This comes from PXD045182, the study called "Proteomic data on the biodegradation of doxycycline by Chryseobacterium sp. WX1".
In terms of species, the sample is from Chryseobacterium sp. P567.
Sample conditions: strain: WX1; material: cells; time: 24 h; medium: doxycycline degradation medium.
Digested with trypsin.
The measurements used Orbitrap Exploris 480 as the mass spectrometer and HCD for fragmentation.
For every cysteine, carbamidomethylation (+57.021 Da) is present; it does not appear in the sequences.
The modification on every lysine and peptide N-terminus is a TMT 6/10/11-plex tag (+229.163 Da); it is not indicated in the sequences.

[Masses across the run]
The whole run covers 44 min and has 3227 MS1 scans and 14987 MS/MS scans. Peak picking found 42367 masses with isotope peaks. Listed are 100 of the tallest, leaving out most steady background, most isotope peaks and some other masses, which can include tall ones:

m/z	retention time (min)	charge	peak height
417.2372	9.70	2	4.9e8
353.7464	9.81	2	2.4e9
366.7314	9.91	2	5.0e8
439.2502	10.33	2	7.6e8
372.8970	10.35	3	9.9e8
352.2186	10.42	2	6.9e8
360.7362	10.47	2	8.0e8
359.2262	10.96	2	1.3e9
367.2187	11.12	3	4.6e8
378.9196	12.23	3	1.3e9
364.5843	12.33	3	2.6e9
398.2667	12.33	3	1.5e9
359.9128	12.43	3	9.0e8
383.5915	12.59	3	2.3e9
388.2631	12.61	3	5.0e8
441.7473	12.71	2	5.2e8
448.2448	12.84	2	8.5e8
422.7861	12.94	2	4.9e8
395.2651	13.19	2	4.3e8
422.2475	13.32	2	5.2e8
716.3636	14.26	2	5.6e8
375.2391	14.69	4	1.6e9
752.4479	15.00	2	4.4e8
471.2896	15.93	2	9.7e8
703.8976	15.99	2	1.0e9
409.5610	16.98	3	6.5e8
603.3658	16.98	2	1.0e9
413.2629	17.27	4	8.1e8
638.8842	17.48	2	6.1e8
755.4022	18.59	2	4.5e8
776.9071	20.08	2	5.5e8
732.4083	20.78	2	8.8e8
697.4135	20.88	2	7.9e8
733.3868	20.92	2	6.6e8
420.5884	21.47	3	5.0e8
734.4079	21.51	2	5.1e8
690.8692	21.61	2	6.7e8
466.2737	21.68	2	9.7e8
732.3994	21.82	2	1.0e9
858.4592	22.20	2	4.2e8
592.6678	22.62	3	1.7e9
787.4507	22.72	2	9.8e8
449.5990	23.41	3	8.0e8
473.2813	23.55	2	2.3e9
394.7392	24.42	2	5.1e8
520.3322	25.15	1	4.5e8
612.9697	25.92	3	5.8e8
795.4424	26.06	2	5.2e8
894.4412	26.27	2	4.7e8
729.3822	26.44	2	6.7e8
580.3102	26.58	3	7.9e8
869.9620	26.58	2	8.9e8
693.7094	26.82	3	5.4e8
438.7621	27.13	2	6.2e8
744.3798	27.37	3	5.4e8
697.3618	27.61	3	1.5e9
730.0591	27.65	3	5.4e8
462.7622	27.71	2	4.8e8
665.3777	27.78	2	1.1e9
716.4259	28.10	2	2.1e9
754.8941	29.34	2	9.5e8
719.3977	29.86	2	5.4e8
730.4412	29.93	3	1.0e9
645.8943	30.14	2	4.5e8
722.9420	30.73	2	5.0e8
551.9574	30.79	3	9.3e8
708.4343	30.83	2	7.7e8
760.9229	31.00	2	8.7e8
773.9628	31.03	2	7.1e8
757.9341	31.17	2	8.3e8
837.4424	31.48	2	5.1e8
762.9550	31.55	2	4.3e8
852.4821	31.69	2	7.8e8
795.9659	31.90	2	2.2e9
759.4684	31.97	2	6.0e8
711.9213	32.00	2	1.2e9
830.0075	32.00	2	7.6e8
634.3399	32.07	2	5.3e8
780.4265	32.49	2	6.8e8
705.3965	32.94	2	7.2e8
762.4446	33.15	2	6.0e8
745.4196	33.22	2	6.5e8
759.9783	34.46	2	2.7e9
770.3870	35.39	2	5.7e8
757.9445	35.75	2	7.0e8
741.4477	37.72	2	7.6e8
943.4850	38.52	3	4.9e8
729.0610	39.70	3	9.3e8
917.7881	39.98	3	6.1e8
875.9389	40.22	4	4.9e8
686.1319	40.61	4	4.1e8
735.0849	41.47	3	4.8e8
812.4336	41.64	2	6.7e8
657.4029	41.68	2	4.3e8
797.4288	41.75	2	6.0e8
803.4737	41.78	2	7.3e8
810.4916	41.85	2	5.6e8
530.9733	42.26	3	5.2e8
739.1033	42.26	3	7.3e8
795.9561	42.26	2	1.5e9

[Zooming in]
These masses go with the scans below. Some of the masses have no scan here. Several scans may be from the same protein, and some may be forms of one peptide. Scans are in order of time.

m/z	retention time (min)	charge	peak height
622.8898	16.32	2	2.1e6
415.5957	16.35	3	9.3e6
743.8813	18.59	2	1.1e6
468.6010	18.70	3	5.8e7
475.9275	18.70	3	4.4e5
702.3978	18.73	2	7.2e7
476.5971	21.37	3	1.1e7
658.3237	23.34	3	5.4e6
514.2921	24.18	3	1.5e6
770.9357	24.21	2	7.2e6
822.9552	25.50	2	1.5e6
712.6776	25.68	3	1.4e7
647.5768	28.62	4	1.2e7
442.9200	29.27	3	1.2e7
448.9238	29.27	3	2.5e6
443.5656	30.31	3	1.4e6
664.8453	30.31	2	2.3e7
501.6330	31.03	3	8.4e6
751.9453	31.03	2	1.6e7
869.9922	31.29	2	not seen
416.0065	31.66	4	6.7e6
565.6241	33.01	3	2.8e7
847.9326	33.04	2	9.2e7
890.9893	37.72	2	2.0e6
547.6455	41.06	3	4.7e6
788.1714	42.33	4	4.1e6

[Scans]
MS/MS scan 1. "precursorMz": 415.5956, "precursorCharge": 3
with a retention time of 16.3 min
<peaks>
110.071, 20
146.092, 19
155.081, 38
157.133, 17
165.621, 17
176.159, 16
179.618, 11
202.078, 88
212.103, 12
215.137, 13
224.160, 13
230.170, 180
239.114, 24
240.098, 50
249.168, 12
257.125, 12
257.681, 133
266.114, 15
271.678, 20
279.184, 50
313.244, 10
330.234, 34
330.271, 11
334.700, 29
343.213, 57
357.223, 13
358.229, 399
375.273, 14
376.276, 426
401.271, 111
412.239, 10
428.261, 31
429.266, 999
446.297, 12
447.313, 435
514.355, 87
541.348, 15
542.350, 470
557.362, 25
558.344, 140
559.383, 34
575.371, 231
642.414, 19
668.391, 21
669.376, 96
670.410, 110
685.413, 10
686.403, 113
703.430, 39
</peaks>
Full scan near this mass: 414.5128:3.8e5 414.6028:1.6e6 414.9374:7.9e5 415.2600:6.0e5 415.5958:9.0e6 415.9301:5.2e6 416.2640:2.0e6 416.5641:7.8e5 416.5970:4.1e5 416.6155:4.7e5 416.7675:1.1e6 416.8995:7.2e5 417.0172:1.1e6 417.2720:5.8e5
Leading candidate: QAIQQAK
Assignment confidence: near certain, 99%
Could also be: n/a
Source protein: Histidinol dehydrogenase (hisD, A0A411DTT5, Chryseobacterium indologenes)
Assignments: {"429.266": "b_2", "542.350": "b_3", "447.313": "y_2", "376.276": "y_1", "358.229": "b_1", "575.371": "y_3", "230.170": "intact tag", "558.344": "y_3-NH3", "686.403": "y_4-NH3", "401.271": "a_2", "670.410": "b_4", "514.355": "a_3", "703.430": "y_4", "330.234": "a_1", "557.362": "y_3-H2O", "642.414": "a_4", "224.160": "y_2^2", "257.125": "int. QQ", "412.239": "b_2-NH3"}

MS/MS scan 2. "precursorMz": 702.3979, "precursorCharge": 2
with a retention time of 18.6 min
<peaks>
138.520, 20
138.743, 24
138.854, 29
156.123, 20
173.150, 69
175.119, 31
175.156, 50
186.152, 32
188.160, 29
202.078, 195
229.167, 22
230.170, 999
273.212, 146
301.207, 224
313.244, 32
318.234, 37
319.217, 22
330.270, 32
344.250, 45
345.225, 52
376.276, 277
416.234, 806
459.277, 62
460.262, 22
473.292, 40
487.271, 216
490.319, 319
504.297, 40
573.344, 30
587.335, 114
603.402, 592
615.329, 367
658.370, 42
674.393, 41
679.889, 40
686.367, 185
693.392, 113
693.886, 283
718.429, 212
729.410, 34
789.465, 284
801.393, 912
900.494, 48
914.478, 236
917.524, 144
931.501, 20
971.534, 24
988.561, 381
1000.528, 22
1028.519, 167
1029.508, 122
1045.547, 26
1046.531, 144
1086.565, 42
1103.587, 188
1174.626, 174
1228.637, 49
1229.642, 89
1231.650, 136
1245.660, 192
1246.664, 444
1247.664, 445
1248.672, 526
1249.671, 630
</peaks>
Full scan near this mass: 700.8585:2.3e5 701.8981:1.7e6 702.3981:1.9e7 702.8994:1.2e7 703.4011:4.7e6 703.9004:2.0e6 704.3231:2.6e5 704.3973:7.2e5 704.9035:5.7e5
Leading candidate: ADAQADINK
Assignment confidence: very likely, 85%
Could also be: ADAQADLNK - long shot, 15%
The sequence fits with Ile and with Leu.
Source protein: Thioredoxin family protein (EU348_07575, A0A411DKZ0, Chryseobacterium indologenes)
Assignments under the best match: {"230.170": "intact tag", "801.393": "b_6", "416.234": "b_2", "603.402": "y_3", "988.561": "y_7", "615.329": "b_4", "490.319": "y_2", "789.465": "y_5", "693.886": "precursor-NH3^2", "376.276": "y_1", "914.478": "b_7", "301.207": "b_1", "487.271": "b_3", "718.429": "y_4", "1103.587": "y_8", "686.367": "b_5", "1028.519": "b_8", "273.212": "a_1", "917.524": "y_6", "587.335": "a_4", "693.392": "precursor-H2O^2", "459.277": "a_3", "900.494": "y_6-NH3", "658.370": "a_5", "1086.565": "y_8-NH3", "473.292": "y_2-NH3", "971.534": "y_7-NH3", "1000.528": "a_8"}

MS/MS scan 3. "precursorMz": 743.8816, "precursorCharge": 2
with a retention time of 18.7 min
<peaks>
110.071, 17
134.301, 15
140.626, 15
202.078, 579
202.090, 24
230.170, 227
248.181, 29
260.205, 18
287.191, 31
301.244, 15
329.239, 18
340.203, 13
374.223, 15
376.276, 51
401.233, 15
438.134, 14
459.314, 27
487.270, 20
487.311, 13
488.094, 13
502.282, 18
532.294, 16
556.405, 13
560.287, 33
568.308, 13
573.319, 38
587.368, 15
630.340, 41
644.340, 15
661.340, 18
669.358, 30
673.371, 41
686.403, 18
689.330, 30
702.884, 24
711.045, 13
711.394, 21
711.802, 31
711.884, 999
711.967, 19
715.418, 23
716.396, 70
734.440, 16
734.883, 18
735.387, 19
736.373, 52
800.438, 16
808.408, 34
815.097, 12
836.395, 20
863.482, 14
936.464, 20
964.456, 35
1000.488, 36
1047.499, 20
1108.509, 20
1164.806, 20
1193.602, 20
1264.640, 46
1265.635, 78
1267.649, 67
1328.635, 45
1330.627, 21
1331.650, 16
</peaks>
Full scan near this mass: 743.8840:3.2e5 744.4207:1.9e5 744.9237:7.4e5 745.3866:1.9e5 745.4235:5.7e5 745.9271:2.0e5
Leading candidate: GSGEEFQM[Oxidation]K
Assignment confidence: very likely, 90%
Could also be: n/a
Source protein: AIM24 family protein (EG352_08445, A0AAD0YXX0, Chryseobacterium indologenes)
Assignments: {"711.884": "precursor-CH4SO^2", "230.170": "intact tag", "376.276": "y_1", "964.456": "b_7", "808.408": "a_6", "560.287": "b_4", "287.191": "b_1", "689.330": "b_5", "459.314": "y_2-CH4SO", "836.395": "b_6", "1047.499": "b_8-CH4SO", "936.464": "a_7", "735.387": "precursor-H2O^2 M+1", "734.883": "precursor-H2O^2", "532.294": "a_4", "734.440": "y_4-CH4SO", "374.223": "b_2", "587.368": "y_3-CH4SO", "863.482": "y_5-CH4SO"}

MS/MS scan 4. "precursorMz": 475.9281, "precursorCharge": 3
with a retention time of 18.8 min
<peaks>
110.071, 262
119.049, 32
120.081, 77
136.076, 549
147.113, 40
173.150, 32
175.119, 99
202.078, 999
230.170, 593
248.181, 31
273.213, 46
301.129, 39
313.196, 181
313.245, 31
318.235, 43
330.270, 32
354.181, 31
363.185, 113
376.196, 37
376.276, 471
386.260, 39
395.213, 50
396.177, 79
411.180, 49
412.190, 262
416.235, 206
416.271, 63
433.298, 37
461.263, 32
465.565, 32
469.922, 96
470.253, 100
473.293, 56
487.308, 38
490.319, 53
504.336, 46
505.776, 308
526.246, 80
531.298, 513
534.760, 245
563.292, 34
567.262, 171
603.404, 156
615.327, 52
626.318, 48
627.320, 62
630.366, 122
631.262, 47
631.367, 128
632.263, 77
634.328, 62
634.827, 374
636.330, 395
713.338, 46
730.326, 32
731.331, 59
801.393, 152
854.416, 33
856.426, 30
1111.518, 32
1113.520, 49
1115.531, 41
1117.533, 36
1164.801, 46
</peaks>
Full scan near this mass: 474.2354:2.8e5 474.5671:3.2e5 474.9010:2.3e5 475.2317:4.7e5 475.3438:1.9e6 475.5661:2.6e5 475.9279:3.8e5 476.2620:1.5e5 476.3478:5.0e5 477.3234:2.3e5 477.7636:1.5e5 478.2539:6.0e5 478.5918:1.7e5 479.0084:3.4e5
Against scan 2, the neutral mass is about 21.98 Da heavier. Shared peaks include scan 2's b_2, b_4, y_1, y_2 and y_3.
Leading candidate: ADAQADINK plus a sodium ion in place of a proton (+21.982 Da), site not determined
Assignment confidence: likely, 80%
Could also be: ADAQADLNK with a sodium ion in place of a proton (+21.982 Da); the site is not settled - long shot, 10%
The sequence fits with Ile and with Leu.
Source protein: Thioredoxin family protein (EU348_07575, A0A411DKZ0, Chryseobacterium indologenes)
Assignments under the best match: {"230.170": "intact tag", "376.276": "y_1", "505.776": "y_7^2", "416.235": "b_2", "603.404": "y_3", "470.253": "y_6^2", "469.922": "precursor-H2O^3", "473.293": "y_2-NH3", "490.319": "y_2", "615.327": "b_4", "273.213": "a_1", "563.292": "y_8^2"}

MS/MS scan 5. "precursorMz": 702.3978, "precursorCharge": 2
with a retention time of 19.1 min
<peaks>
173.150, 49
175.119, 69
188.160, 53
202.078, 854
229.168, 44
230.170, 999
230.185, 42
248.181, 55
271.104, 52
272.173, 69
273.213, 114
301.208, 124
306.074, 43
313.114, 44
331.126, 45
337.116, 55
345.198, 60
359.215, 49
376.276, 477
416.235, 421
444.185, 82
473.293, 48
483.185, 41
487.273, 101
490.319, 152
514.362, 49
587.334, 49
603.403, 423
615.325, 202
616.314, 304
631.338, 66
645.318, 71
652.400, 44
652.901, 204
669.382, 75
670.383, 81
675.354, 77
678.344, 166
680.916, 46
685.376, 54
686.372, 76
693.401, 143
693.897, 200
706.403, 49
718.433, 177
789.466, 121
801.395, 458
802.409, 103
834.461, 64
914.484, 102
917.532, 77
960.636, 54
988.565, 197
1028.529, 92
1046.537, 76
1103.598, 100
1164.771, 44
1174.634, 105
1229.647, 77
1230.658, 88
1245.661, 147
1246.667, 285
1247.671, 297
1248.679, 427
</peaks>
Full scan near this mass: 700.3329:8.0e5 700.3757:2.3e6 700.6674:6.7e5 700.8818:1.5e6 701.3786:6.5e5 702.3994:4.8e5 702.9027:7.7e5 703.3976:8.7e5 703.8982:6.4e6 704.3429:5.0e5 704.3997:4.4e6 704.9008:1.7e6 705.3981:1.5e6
The same precursor as scan 2. Recurring here: that scan's y_1, y_2, y_3, y_4, y_5, y_6, y_7 and y_8.
Leading candidate: ADAQADINK
Assignment confidence: very likely, 85%
Could also be: ADAQADLNK - long shot, 15%
The sequence fits with Ile and with Leu.
Source protein: Thioredoxin family protein (EU348_07575, A0A411DKZ0, Chryseobacterium indologenes)
Assignments under the best match: {"230.170": "intact tag", "376.276": "y_1", "801.395": "b_6", "603.403": "y_3", "416.235": "b_2", "615.325": "b_4", "693.897": "precursor-H2O^2 M+1", "988.565": "y_7", "718.433": "y_4", "490.319": "y_2", "693.401": "precursor-H2O^2", "301.208": "b_1", "789.466": "y_5", "273.213": "a_1", "914.484": "b_7", "487.273": "b_3", "1103.598": "y_8", "1028.529": "b_8", "917.532": "y_6", "686.372": "b_5", "587.334": "a_4", "473.293": "y_2-NH3"}

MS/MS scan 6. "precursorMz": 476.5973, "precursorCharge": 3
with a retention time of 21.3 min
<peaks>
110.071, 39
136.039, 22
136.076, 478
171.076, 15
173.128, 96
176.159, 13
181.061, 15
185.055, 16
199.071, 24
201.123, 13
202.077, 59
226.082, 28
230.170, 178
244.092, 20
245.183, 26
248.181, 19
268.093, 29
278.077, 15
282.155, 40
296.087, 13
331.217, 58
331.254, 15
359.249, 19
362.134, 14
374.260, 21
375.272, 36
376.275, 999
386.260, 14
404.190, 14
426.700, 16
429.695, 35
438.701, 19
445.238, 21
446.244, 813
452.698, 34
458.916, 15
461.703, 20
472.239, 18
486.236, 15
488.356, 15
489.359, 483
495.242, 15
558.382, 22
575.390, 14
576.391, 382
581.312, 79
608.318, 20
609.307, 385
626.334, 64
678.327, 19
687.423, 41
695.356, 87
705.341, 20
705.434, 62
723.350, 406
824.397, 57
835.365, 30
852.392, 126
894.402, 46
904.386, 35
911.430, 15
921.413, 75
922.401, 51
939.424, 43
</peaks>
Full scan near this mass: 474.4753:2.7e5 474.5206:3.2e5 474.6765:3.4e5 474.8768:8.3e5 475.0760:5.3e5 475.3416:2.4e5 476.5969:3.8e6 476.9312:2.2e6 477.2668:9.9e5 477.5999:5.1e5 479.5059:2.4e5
Leading candidate: TDYNESLK
Assignment confidence: near certain, 99%
Could also be: n/a
Source protein: Gliding motility lipoprotein GldK (gldK, A0AAD0YZ93, Chryseobacterium indologenes)
Assignments: {"376.275": "y_1", "446.244": "b_2", "489.359": "y_2", "136.076": "Imm-Y", "723.350": "b_4", "609.307": "b_3", "576.391": "y_3", "230.170": "intact tag", "852.392": "b_5", "173.128": "int. SL-CO", "695.356": "a_4", "581.312": "a_3", "921.413": "b_6-H2O", "705.434": "y_4", "331.217": "b_1", "824.397": "a_5", "922.401": "b_6-NH3", "939.424": "b_6", "687.423": "y_4-H2O", "835.365": "b_5-NH3", "226.082": "int. NE-H2O", "245.183": "y_2^2", "558.382": "y_3-H2O", "705.341": "b_4-H2O", "244.092": "int. NE", "359.249": "y_1-NH3", "911.430": "a_6", "201.123": "int. SL"}

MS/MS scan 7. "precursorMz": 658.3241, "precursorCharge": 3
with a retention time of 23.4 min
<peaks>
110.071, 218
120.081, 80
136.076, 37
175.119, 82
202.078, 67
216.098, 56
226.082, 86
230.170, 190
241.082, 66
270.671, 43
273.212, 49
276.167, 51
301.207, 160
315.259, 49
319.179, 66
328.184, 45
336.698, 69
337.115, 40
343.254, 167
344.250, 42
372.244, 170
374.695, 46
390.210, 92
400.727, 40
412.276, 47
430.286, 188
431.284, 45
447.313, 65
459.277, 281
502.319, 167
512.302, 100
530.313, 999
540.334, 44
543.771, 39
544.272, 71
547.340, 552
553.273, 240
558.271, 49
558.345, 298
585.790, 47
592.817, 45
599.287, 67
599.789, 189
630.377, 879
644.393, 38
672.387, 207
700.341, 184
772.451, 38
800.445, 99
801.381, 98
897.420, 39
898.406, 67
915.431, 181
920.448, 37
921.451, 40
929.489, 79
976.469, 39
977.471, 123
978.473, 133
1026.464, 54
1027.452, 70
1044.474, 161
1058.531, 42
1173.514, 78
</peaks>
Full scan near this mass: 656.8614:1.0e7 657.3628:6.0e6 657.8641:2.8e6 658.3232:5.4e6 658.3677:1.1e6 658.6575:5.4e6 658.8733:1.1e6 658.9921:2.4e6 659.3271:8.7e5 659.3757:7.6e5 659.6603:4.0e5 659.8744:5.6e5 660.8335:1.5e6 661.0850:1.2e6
Leading candidate: ISQNQEENTFYNTR
Assignment confidence: near certain, 99%
Could also be: n/a
Source protein: Fe-S cluster assembly protein SufD (sufD, A0AAD1DYC4, Chryseobacterium indologenes)
Assignments: {"558.345": "b_3", "553.273": "y_4", "672.387": "b_4", "230.170": "intact tag", "430.286": "b_2", "700.341": "y_5", "915.431": "y_7", "343.254": "b_1", "1044.474": "y_8", "800.445": "b_5", "801.381": "y_6", "390.210": "y_3", "175.119": "y_1", "120.081": "Imm-F", "929.489": "b_6", "1173.514": "y_9", "1027.452": "y_8-NH3", "898.406": "y_7-NH3", "1026.464": "y_8-H2O", "276.167": "y_2", "315.259": "a_1", "412.276": "b_2-H2O", "540.334": "b_3-H2O", "1058.531": "b_7", "897.420": "y_7-H2O", "772.451": "a_5", "644.393": "a_4", "136.076": "Imm-Y"}

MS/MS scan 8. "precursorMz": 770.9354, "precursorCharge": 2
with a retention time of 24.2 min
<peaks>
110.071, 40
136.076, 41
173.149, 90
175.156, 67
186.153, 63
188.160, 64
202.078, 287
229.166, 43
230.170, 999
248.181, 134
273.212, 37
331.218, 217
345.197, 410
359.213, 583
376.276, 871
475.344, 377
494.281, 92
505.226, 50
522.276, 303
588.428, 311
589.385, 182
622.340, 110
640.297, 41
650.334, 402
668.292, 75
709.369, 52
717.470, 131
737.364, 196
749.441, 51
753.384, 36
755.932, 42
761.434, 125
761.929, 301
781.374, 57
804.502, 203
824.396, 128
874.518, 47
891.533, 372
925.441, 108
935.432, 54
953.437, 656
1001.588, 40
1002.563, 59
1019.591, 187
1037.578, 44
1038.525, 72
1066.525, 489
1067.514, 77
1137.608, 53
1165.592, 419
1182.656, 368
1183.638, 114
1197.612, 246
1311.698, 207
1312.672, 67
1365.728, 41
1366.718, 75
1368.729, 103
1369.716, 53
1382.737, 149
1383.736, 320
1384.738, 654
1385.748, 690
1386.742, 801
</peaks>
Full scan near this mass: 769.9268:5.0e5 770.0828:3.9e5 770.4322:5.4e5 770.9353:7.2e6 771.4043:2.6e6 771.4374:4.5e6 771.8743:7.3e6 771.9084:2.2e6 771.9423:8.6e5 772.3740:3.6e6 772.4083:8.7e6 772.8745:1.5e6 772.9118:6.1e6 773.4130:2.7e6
Leading candidate: EYQSSELVK
Assignment confidence: near certain, 99%
Could also be: n/a
Source protein: Uncharacterized protein (EG352_06420, A0A1Z3W921, Chryseobacterium indologenes)
Assignments: {"230.170": "intact tag", "376.276": "y_1", "953.437": "b_6", "359.213": "b_1", "1066.525": "b_7", "1165.592": "b_8", "650.334": "b_3", "475.344": "y_2", "891.533": "y_6", "1182.656": "y_8", "588.428": "y_3", "522.276": "b_2", "761.929": "precursor-H2O^2", "331.218": "a_1", "804.502": "y_5", "737.364": "b_4", "1019.591": "y_7", "717.470": "y_4", "824.396": "b_5", "622.340": "a_3", "925.441": "a_6", "494.281": "a_2", "1038.525": "a_7", "1002.563": "y_7-NH3", "935.432": "b_6-H2O", "709.369": "a_4", "136.076": "Imm-Y", "1001.588": "y_7-H2O"}

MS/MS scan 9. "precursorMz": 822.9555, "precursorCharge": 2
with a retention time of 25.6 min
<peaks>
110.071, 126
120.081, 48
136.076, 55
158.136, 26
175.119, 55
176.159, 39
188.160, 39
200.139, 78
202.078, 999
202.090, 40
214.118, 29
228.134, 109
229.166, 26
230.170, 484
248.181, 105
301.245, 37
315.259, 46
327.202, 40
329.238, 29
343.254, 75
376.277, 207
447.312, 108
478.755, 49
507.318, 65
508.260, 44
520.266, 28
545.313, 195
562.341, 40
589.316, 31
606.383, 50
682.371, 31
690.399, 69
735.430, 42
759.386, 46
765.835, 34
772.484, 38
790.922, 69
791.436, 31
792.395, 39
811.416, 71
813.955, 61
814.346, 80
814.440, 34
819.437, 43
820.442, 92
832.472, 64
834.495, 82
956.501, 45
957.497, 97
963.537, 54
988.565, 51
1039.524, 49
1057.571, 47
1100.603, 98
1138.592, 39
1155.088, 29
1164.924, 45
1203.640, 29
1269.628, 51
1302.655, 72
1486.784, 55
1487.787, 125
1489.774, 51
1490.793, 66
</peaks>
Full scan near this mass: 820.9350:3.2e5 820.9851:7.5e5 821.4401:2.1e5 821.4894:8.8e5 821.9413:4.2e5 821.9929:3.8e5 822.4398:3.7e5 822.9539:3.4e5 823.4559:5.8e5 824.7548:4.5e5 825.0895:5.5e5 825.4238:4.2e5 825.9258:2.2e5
Leading candidate: ISDHEVEVMK
Assignment confidence: near certain, 99%
Could also be: n/a
Source protein: Lipoprotein (EU348_12330, A0A411DNI6, Chryseobacterium indologenes)
Assignments: {"230.170": "intact tag", "376.277": "y_1", "545.313": "b_3", "110.071": "Imm-H", "1100.603": "y_7", "834.495": "y_5", "343.254": "b_1", "1302.655": "y_9", "811.416": "b_5", "507.318": "y_2", "813.955": "precursor-H2O^2", "963.537": "y_6", "1269.628": "b_9", "606.383": "y_3", "1039.524": "b_7", "315.259": "a_1", "735.430": "y_4", "1138.592": "b_8", "814.440": "precursor-NH3^2", "682.371": "b_4", "520.266": "b_7^2"}

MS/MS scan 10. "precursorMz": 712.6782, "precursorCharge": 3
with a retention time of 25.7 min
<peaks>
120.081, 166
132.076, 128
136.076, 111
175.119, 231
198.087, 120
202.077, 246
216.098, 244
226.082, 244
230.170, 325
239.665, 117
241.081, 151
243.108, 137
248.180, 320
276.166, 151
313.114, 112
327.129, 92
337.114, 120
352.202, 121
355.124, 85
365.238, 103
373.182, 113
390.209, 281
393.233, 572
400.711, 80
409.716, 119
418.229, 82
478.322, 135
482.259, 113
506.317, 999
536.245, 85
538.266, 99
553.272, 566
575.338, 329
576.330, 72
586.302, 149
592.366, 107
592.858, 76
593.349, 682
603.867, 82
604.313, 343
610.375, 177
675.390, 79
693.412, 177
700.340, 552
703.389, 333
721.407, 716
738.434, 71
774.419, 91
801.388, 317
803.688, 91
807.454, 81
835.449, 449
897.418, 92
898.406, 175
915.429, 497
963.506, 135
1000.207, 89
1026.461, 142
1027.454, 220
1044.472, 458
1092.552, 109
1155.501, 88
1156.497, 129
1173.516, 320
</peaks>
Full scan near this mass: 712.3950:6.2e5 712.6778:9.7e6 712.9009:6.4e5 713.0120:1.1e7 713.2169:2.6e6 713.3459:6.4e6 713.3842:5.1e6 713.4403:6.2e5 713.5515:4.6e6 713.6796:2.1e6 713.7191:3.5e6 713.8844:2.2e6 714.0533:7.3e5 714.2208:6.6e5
Relative to scan 7, this peptide measures about 163.06 Da heavier. Recurring here: scan 7's y_2, y_3, y_4, y_5, y_6, y_7, y_8 and y_9. Moved by the same mass: that scan's b_1 to 506.317 (b_2 here), b_2 to 593.349 (b_3 here), b_3 to 721.407 (b_4 here), b_4 to 835.449 (b_5 here), b_5 to 963.506 (b_6 here).
Leading candidate: YISQNQEENTFYNTR
Assignment confidence: near certain, 99%
Could also be: n/a
Source protein: Fe-S cluster assembly protein SufD (sufD, A0AAD1DYC4, Chryseobacterium indologenes)
Assignments: {"506.317": "b_2", "721.407": "b_4", "593.349": "b_3", "393.233": "b_1", "553.272": "y_4", "700.340": "y_5", "915.429": "y_7", "1044.472": "y_8", "835.449": "b_5", "575.338": "b_3-H2O", "230.170": "intact tag", "1173.516": "y_9", "801.388": "y_6", "390.209": "y_3", "216.098": "int. SQ", "175.119": "y_1", "1027.454": "y_8-NH3", "693.412": "a_4", "898.406": "y_7-NH3", "120.081": "Imm-F", "276.166": "y_2", "1026.461": "y_8-H2O", "243.108": "int. QN", "478.322": "a_2", "963.506": "b_6", "1156.497": "y_9-NH3", "198.087": "int. SQ-H2O", "373.182": "y_3-NH3", "136.076": "Imm-Y", "1092.552": "b_7", "365.238": "a_1", "897.418": "y_7-H2O", "1155.501": "y_9-H2O", "536.245": "y_4-NH3", "807.454": "a_5"}

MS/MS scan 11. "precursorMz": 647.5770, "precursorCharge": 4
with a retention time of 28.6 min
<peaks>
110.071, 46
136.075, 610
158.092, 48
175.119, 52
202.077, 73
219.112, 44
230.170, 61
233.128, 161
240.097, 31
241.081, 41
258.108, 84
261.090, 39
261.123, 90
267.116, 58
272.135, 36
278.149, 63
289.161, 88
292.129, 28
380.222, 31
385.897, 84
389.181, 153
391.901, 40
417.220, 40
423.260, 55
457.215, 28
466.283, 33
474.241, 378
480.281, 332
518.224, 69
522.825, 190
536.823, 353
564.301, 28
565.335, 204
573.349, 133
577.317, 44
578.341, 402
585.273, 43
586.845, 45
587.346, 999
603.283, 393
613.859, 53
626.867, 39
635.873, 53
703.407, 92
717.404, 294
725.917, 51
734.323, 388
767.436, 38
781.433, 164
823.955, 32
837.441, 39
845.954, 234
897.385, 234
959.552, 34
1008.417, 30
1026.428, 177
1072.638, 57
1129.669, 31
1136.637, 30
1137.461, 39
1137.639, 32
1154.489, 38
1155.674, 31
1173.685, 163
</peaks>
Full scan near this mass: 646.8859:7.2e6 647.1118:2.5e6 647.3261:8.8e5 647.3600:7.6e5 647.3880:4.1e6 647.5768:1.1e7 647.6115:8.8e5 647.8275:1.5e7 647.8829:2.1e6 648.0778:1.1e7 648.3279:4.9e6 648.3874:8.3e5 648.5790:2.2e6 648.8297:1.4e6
Leading candidate: KEENLTPYQEYMEGQGGR
Assignment confidence: near certain, 99%
Could also be: n/a
Source protein: Gliding motility lipoprotein GldK (gldK, A0AAD0YZ93, Chryseobacterium indologenes)
Assignments: {"587.346": "b_6^2", "136.075": "Imm-Y", "578.341": "b_6-H2O^2", "603.283": "y_6", "734.323": "y_7", "474.241": "y_5", "536.823": "b_5^2", "480.281": "b_4^2", "717.404": "b_8^2", "845.954": "b_10^2", "897.385": "y_8", "1026.428": "y_9", "781.433": "b_9^2", "1173.685": "b_6", "233.128": "int. PY-CO", "389.181": "int. PYQ", "261.123": "int. PY", "289.161": "y_3", "258.108": "int. QE", "518.224": "int. PYQE", "230.170": "intact tag", "1072.638": "b_5", "423.260": "b_3^2", "635.873": "b_7^2", "175.119": "y_1", "158.092": "y_1-NH3", "585.273": "y_6-H2O", "417.220": "y_4", "261.090": "int. ME", "837.441": "b_10-NH3^2", "1137.461": "y_10-NH3", "626.867": "b_7-H2O^2", "1154.489": "y_10", "272.135": "y_3-NH3", "959.552": "b_4", "240.097": "int. QE-H2O", "1155.674": "b_6-H2O", "1008.417": "y_9-H2O", "292.129": "int. YQ", "457.215": "y_5-NH3"}

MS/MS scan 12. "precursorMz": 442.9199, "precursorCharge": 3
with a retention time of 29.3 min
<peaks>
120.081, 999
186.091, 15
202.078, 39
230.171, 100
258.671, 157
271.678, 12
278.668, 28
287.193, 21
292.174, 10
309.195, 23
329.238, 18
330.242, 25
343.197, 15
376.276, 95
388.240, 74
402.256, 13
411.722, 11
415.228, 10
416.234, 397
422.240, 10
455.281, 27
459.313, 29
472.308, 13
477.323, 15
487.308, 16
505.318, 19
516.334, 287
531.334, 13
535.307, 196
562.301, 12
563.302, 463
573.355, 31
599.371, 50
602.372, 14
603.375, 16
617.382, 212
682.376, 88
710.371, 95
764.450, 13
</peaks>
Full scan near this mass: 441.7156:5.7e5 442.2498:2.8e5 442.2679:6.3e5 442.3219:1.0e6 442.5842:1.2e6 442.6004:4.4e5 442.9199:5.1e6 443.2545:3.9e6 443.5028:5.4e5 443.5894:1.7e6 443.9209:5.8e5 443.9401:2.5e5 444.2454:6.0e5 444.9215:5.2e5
Leading candidate: GEFFTGT[Dehydrated]K
Assignment confidence: likely, 70%
Could also be: GEFFT[Dehydrated]GTK - long shot, 10%; anything else - long shot, 20%
These differ only in where the modification sits.
Source protein: Uncharacterized protein (EU348_10980, A0A411DMV0, Chryseobacterium indologenes), if the peptide is right
Assignments under the best match: {"120.081": "Imm-F", "563.302": "b_3", "416.234": "b_2", "516.334": "y_3", "617.382": "y_4", "535.307": "a_3", "258.671": "y_3^2", "230.171": "intact tag", "710.371": "b_4", "376.276": "y_1", "682.376": "a_4", "388.240": "a_2", "599.371": "y_4-H2O", "459.313": "y_2", "309.195": "y_4^2", "287.193": "b_1", "764.450": "y_5"}

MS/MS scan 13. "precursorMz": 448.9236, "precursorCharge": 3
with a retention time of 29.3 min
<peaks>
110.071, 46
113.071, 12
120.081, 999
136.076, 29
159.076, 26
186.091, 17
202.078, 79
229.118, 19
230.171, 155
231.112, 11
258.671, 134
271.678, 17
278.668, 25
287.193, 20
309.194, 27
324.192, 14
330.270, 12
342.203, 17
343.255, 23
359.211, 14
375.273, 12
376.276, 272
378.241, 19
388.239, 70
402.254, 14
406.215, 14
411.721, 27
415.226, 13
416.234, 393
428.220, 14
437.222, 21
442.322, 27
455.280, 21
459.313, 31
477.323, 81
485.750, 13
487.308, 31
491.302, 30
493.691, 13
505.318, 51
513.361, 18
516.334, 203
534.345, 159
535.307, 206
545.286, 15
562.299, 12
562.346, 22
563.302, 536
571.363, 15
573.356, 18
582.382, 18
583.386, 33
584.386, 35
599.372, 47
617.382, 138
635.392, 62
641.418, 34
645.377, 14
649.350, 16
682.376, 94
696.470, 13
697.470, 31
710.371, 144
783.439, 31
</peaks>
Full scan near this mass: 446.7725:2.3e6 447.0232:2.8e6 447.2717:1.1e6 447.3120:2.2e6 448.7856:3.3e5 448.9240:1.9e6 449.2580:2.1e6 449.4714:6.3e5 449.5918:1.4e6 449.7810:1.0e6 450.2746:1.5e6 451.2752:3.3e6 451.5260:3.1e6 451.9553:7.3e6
Leading candidate: GEFFTGTK
Assignment confidence: near certain, 99%
Could also be: n/a
Source protein: Uncharacterized protein (EU348_10980, A0A411DMV0, Chryseobacterium indologenes)
Assignments: {"120.081": "Imm-F", "563.302": "b_3", "416.234": "b_2", "376.276": "y_1", "535.307": "a_3", "516.334": "y_3-H2O", "534.345": "y_3", "230.171": "intact tag", "710.371": "b_4", "617.382": "y_4-H2O", "258.671": "y_3-H2O^2", "682.376": "a_4", "477.323": "y_2", "388.239": "a_2", "635.392": "y_4", "459.313": "y_2-H2O", "309.194": "y_4-H2O^2", "159.076": "int. TG", "287.193": "b_1", "545.286": "b_3-H2O"}

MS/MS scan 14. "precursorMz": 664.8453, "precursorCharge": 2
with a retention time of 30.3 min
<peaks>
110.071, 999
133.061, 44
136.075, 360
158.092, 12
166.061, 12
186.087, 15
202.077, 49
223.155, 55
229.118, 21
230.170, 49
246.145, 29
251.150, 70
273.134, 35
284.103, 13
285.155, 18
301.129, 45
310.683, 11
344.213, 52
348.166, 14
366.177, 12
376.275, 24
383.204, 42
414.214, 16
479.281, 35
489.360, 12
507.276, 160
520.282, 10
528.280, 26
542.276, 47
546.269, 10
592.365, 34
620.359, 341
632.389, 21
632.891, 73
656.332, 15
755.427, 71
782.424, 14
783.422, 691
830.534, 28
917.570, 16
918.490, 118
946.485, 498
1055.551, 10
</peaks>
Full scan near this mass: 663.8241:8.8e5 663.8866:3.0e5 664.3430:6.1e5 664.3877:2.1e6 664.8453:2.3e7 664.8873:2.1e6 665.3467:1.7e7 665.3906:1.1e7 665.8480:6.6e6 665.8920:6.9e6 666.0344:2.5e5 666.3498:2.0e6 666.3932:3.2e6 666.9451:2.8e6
Leading candidate: NYLYYHLN
Assignment confidence: very likely, 90%
Could also be: NYIYYHLN - long shot, 10%
The sequence fits with Ile and with Leu.
Source protein: Thioredoxin family protein (EU348_07575, A0A411DKZ0, Chryseobacterium indologenes)
Assignments under the best match: {"110.071": "Imm-H", "783.422": "b_4", "946.485": "b_5", "136.075": "Imm-Y", "620.359": "b_3", "507.276": "b_2", "918.490": "a_5", "755.427": "a_4", "251.150": "int. HL", "223.155": "int. HL-CO", "344.213": "b_1", "230.170": "intact tag", "542.276": "b_6^2", "301.129": "int. YH", "133.061": "y_1", "383.204": "y_3", "479.281": "a_2", "273.134": "int. YH-CO", "592.365": "a_3", "246.145": "y_2", "229.118": "y_2-NH3", "414.214": "int. YHL", "656.332": "precursor-NH3^2", "366.177": "y_3-NH3", "546.269": "y_4"}

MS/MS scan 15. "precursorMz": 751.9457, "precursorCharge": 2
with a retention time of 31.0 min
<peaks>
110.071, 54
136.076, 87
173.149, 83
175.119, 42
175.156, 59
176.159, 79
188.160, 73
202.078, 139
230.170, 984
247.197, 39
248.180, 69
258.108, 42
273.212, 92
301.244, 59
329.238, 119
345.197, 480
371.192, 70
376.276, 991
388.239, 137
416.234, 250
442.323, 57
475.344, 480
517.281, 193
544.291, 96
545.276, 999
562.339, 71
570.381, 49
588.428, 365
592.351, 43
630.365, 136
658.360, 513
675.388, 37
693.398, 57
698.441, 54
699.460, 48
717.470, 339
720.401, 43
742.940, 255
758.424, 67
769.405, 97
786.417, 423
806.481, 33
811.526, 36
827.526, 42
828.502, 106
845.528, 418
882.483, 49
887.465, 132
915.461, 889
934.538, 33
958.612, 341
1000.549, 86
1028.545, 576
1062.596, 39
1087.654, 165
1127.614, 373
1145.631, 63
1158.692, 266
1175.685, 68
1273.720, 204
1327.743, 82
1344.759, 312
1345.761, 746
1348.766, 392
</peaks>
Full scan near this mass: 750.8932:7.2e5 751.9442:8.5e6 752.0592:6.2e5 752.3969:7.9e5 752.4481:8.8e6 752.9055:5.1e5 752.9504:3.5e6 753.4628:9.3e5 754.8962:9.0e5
Leading candidate: DAEIQEIVK
Assignment confidence: near certain, 99%
Could also be: n/a
Source protein: Hypoxanthine phosphoribosyltransferase (EG352_20885, A0A1Z3VXB9, Chryseobacterium indologenes)
Assignments: {"545.276": "b_3", "376.276": "y_1", "230.170": "intact tag", "915.461": "b_6", "1028.545": "b_7", "658.360": "b_4", "345.197": "b_1", "475.344": "y_2", "786.417": "b_5", "845.528": "y_5", "1127.614": "b_8", "588.428": "y_3", "958.612": "y_6", "717.470": "y_4", "1158.692": "y_8", "742.940": "precursor-H2O^2", "416.234": "b_2", "517.281": "a_3", "1087.654": "y_7", "388.239": "a_2", "630.365": "a_4", "887.465": "a_6", "828.502": "y_5-NH3", "1000.549": "a_7", "371.192": "int. EIQ", "758.424": "a_5", "699.460": "y_4-H2O", "827.526": "y_5-H2O", "258.108": "int. QE"}

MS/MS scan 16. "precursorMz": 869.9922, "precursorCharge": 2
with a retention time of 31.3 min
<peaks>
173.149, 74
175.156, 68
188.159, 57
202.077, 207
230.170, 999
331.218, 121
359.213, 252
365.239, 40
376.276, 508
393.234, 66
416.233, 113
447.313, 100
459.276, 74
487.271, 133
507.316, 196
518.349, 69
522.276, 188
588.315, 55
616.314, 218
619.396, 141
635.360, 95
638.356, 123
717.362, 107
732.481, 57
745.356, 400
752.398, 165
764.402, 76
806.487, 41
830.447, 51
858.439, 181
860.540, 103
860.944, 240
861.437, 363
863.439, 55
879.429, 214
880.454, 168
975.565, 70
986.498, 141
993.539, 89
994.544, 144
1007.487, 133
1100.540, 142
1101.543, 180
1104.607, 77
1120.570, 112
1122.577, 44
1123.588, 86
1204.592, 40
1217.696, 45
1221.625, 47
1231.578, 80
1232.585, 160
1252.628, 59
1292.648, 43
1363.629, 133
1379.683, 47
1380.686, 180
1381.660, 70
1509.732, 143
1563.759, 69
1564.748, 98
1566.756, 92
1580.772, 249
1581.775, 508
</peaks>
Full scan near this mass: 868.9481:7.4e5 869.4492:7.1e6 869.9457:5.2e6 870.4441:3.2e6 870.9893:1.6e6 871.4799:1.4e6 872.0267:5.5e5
Leading candidate: YEIEDQITAAK
Assignment confidence: very likely, 90%
Could also be: n/a
Source protein: S9 family peptidase (EU348_14890, A0A411DPV5, Chryseobacterium indologenes)
Assignments: {"230.170": "intact tag", "376.276": "y_1", "879.429": "b_5", "522.276": "b_2", "619.396": "y_4", "1007.487": "b_6", "1120.570": "b_7", "860.540": "y_6", "447.313": "y_2", "635.360": "b_3", "1104.607": "y_8", "764.402": "b_4", "975.565": "y_7", "518.349": "y_3", "393.234": "b_1", "732.481": "y_5", "1221.625": "b_8", "1217.696": "y_9", "1292.648": "b_9", "365.239": "a_1", "1204.592": "b_8-NH3"}

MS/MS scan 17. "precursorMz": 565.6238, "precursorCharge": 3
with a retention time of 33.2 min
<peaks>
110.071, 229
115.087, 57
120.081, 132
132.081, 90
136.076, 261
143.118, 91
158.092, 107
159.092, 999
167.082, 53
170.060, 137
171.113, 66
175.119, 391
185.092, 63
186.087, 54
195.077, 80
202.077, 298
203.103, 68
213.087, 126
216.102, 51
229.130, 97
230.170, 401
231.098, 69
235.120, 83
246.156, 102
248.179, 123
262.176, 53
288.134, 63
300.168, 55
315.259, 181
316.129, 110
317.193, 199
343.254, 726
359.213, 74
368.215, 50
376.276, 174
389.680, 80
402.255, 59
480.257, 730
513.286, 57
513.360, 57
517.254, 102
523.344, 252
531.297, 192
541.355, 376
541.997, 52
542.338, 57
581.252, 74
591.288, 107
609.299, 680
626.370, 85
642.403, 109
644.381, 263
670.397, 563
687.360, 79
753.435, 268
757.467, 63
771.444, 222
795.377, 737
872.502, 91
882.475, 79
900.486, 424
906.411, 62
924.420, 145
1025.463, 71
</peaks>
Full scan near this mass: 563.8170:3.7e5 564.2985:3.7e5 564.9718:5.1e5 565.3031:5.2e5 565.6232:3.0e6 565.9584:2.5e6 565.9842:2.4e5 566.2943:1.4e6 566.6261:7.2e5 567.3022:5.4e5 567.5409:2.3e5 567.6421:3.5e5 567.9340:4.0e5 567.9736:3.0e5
Leading candidate: LPTETEWEYAAR
Assignment confidence: near certain, 99%
Could also be: n/a
Source protein: Gliding motility lipoprotein GldK (gldK, A0AAD0YZ93, Chryseobacterium indologenes)
Assignments: {"159.092": "Imm-W", "795.377": "y_6", "480.257": "y_4", "343.254": "b_1", "609.299": "y_5", "670.397": "b_4", "900.486": "b_6", "230.170": "intact tag", "175.119": "y_1", "541.355": "b_3", "753.435": "b_5-H2O", "136.076": "Imm-Y", "523.344": "b_3-H2O", "771.444": "b_5", "317.193": "y_3", "315.259": "a_1", "924.420": "y_7", "213.087": "int. TE-H2O", "316.129": "int. EW", "642.403": "a_4", "591.288": "y_5-H2O", "158.092": "y_1-NH3", "246.156": "y_2", "229.130": "y_2-NH3", "389.680": "y_6-NH3^2", "882.475": "b_6-H2O", "1025.463": "y_8", "231.098": "int. TE", "203.103": "int. TE-CO", "288.134": "int. EW-CO", "906.411": "y_7-H2O", "513.360": "a_3", "300.168": "y_3-NH3"}
Another precursor seems to contribute: EATILGQGIGM[Oxidation]AMR, charge 3, m/z 564.97; its peaks: b_3 531.297, y_5 581.252, b_4 644.381, b_5 757.467

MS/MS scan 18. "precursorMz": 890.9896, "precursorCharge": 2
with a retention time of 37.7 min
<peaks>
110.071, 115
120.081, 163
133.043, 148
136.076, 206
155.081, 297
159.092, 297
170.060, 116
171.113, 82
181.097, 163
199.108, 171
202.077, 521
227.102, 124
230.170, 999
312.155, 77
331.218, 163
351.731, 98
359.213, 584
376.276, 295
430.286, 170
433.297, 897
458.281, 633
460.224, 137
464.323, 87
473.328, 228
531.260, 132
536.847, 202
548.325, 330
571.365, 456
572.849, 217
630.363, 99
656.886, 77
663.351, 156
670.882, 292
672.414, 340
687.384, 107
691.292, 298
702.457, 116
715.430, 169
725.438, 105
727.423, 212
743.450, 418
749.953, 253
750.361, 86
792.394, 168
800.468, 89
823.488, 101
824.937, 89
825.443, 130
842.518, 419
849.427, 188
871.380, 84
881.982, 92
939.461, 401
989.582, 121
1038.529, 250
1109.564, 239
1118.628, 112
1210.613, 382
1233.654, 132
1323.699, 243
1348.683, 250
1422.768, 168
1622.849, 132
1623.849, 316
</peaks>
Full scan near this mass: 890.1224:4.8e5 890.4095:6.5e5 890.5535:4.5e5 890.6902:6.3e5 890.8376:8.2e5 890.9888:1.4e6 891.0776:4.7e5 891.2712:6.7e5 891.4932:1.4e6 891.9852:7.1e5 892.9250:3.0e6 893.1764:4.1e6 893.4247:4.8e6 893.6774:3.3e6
Leading candidate: EVITAVFEDDGK
Assignment confidence: near certain, 99%
Could also be: n/a
Source protein: Peptidylprolyl isomerase (EU348_21290, A0A411DT60, Chryseobacterium indologenes)
Assignments: {"230.170": "intact tag", "433.297": "y_2", "458.281": "b_2", "359.213": "b_1", "571.365": "b_3", "842.518": "b_6", "743.450": "b_5", "939.461": "y_6", "1210.613": "y_9", "672.414": "b_4", "548.325": "y_3", "376.276": "y_1", "1038.529": "y_7", "1348.683": "b_10", "1323.699": "y_10", "1109.564": "y_8", "430.286": "a_2", "792.394": "y_5", "1422.768": "y_11", "120.081": "Imm-F", "331.218": "a_1", "663.351": "y_4", "1233.654": "b_9", "989.582": "b_7", "1118.628": "b_8", "725.438": "b_5-H2O", "881.982": "precursor-H2O^2", "171.113": "int. AV"}

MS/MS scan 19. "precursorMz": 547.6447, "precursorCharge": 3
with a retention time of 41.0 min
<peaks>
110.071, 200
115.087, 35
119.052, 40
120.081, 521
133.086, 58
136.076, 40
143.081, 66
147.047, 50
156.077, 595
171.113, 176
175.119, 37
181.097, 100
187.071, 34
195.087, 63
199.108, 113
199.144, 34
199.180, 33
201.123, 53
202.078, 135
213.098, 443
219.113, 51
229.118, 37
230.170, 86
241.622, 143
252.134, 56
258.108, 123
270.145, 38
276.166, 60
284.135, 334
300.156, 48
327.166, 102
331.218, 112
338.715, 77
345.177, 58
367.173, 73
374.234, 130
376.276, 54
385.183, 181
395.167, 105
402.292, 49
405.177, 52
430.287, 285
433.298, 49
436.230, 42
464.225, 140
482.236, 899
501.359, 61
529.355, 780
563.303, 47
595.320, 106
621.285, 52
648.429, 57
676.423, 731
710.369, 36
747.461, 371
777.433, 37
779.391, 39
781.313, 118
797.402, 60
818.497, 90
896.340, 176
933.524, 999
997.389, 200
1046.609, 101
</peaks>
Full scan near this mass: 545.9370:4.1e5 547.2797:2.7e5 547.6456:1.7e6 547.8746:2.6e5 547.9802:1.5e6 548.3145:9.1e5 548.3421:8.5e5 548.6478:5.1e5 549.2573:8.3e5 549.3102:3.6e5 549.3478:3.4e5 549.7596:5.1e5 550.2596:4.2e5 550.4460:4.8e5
Leading candidate: TVVFAADLIPTAGH
Assignment confidence: near certain, 99%
Could also be: n/a
Source protein: MBL fold metallo-hydrolase (EU348_02130, A0A411DI21, Chryseobacterium indologenes)
Assignments: {"933.524": "b_7", "482.236": "y_5", "529.355": "b_3", "676.423": "b_4", "156.077": "y_1", "120.081": "Imm-F", "213.098": "y_2", "747.461": "b_5", "284.135": "y_3", "430.287": "b_2", "110.071": "Imm-H", "385.183": "y_4", "171.113": "int. PT-CO", "241.622": "y_5^2", "464.225": "y_5-H2O", "258.108": "int. AAD", "199.108": "int. PT", "331.218": "b_1", "595.320": "y_6", "327.166": "int. PTAG", "1046.609": "b_8", "181.097": "int. PT-H2O", "818.497": "b_6", "230.170": "intact tag", "367.173": "y_4-H2O", "143.081": "int. AA", "195.087": "y_2-H2O", "501.359": "a_3", "648.429": "a_4", "252.134": "int. PTA-H2O", "201.123": "int. DL-CO", "405.177": "int. FAAD", "219.113": "int. FA", "402.292": "a_2", "300.156": "int. ADL", "270.145": "int. PTA", "229.118": "int. DL", "115.087": "int. AA-CO", "199.144": "int. VV", "187.071": "int. AD"}

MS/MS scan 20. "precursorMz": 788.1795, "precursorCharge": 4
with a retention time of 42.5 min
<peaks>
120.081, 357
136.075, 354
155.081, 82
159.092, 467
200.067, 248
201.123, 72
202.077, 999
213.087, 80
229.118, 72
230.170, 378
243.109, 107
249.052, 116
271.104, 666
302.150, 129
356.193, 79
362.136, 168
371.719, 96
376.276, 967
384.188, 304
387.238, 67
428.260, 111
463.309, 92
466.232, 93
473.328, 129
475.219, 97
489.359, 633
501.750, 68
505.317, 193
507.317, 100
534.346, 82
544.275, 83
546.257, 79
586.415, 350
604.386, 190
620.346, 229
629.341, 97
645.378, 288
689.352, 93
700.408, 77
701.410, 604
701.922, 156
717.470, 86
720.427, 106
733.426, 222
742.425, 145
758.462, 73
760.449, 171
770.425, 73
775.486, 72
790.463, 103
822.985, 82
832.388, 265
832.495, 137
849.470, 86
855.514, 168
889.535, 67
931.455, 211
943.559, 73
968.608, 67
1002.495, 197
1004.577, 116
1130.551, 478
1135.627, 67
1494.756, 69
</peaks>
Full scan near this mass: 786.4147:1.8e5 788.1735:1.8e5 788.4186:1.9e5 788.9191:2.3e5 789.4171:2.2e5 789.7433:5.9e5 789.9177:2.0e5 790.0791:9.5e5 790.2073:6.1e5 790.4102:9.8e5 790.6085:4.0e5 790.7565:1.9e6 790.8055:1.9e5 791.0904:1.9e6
Leading candidate: EAQALLLYAFANDAMQNIDIEPLK
Assignment confidence: very likely, 90%
Could also be: n/a
Source protein: Fe-S cluster assembly protein SufD (sufD, A0AAD1DYC4, Chryseobacterium indologenes)
Assignments: {"376.276": "y_1", "489.359": "y_2", "230.170": "intact tag", "120.081": "Imm-F", "136.075": "Imm-Y", "586.415": "y_3", "855.514": "b_6", "742.425": "b_5", "629.341": "b_4", "356.193": "int. QNI", "943.559": "y_6", "968.608": "b_7"}

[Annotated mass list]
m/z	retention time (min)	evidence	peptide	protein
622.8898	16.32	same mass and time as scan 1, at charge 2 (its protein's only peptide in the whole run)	QAIQQAK	hisD (rests on one peptide)
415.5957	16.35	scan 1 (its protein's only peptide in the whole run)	QAIQQAK	hisD (rests on one peptide)
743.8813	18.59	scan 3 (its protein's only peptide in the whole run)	GSGEEFQM[Oxidation]K	AIM24 family protein (A0AAD0YXX0) (rests on one peptide)
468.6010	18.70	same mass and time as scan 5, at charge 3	ADAQADINK	Thioredoxin family protein (A0A411DKZ0)
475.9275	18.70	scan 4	ADAQADINK + a sodium ion in place of a proton (+21.982 Da) (site open) (I or L uncertain)	Thioredoxin family protein (A0A411DKZ0)
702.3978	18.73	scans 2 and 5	ADAQADINK	Thioredoxin family protein (A0A411DKZ0)
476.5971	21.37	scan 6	TDYNESLK	gldK
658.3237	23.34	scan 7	ISQNQEENTFYNTR	sufD
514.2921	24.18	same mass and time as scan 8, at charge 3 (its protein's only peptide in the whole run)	EYQSSELVK	Uncharacterized protein (A0A1Z3W921) (rests on one peptide)
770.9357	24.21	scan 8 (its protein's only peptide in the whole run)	EYQSSELVK	Uncharacterized protein (A0A1Z3W921) (rests on one peptide)
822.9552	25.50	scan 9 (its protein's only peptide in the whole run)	ISDHEVEVMK	Lipoprotein (A0A411DNI6) (rests on one peptide)
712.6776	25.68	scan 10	YISQNQEENTFYNTR	sufD
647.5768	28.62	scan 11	KEENLTPYQEYMEGQGGR	gldK
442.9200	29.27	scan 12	GEFFTGT[Dehydrated]K (uncertain)	Uncharacterized protein (A0A411DMV0), if the peptide is right
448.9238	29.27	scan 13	GEFFTGTK	Uncharacterized protein (A0A411DMV0)
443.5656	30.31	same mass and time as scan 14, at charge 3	NYLYYHLN	Thioredoxin family protein (A0A411DKZ0)
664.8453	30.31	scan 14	NYLYYHLN	Thioredoxin family protein (A0A411DKZ0)
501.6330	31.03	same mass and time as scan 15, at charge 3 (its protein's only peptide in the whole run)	DAEIQEIVK	Hypoxanthine phosphoribosyltransferase (A0A1Z3VXB9) (rests on one peptide)
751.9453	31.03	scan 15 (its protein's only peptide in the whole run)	DAEIQEIVK	Hypoxanthine phosphoribosyltransferase (A0A1Z3VXB9) (rests on one peptide)
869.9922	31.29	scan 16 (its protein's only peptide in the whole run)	YEIEDQITAAK	S9 family peptidase (A0A411DPV5) (rests on one peptide)
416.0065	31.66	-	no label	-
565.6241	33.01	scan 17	LPTETEWEYAAR	gldK
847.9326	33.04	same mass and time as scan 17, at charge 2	LPTETEWEYAAR	gldK
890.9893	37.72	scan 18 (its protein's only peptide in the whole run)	EVITAVFEDDGK	Peptidylprolyl isomerase (A0A411DT60) (rests on one peptide)
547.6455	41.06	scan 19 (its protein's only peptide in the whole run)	TVVFAADLIPTAGH	MBL fold metallo-hydrolase (A0A411DI21) (rests on one peptide)
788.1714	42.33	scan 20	EAQALLLYAFANDAMQNIDIEPLK	sufD

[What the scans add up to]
- Scans 2, 4, 5 and 14: 2 peptides of Thioredoxin family protein (EU348_07575, A0A411DKZ0, Chryseobacterium indologenes). These scans cover residues 64-72 and 116-123 of its 190 residues.
- Scans 6, 11 and 17: 3 peptides of Gliding motility lipoprotein GldK (gldK, A0AAD0YZ93, Chryseobacterium indologenes). These scans cover residues 141-158, 297-304 and 315-326 of its 473 residues.
- Scans 7, 10 and 20: 3 peptides of Fe-S cluster assembly protein SufD (sufD, A0AAD1DYC4, Chryseobacterium indologenes). These scans cover residues 169-183 and 395-418 of its 435 residues.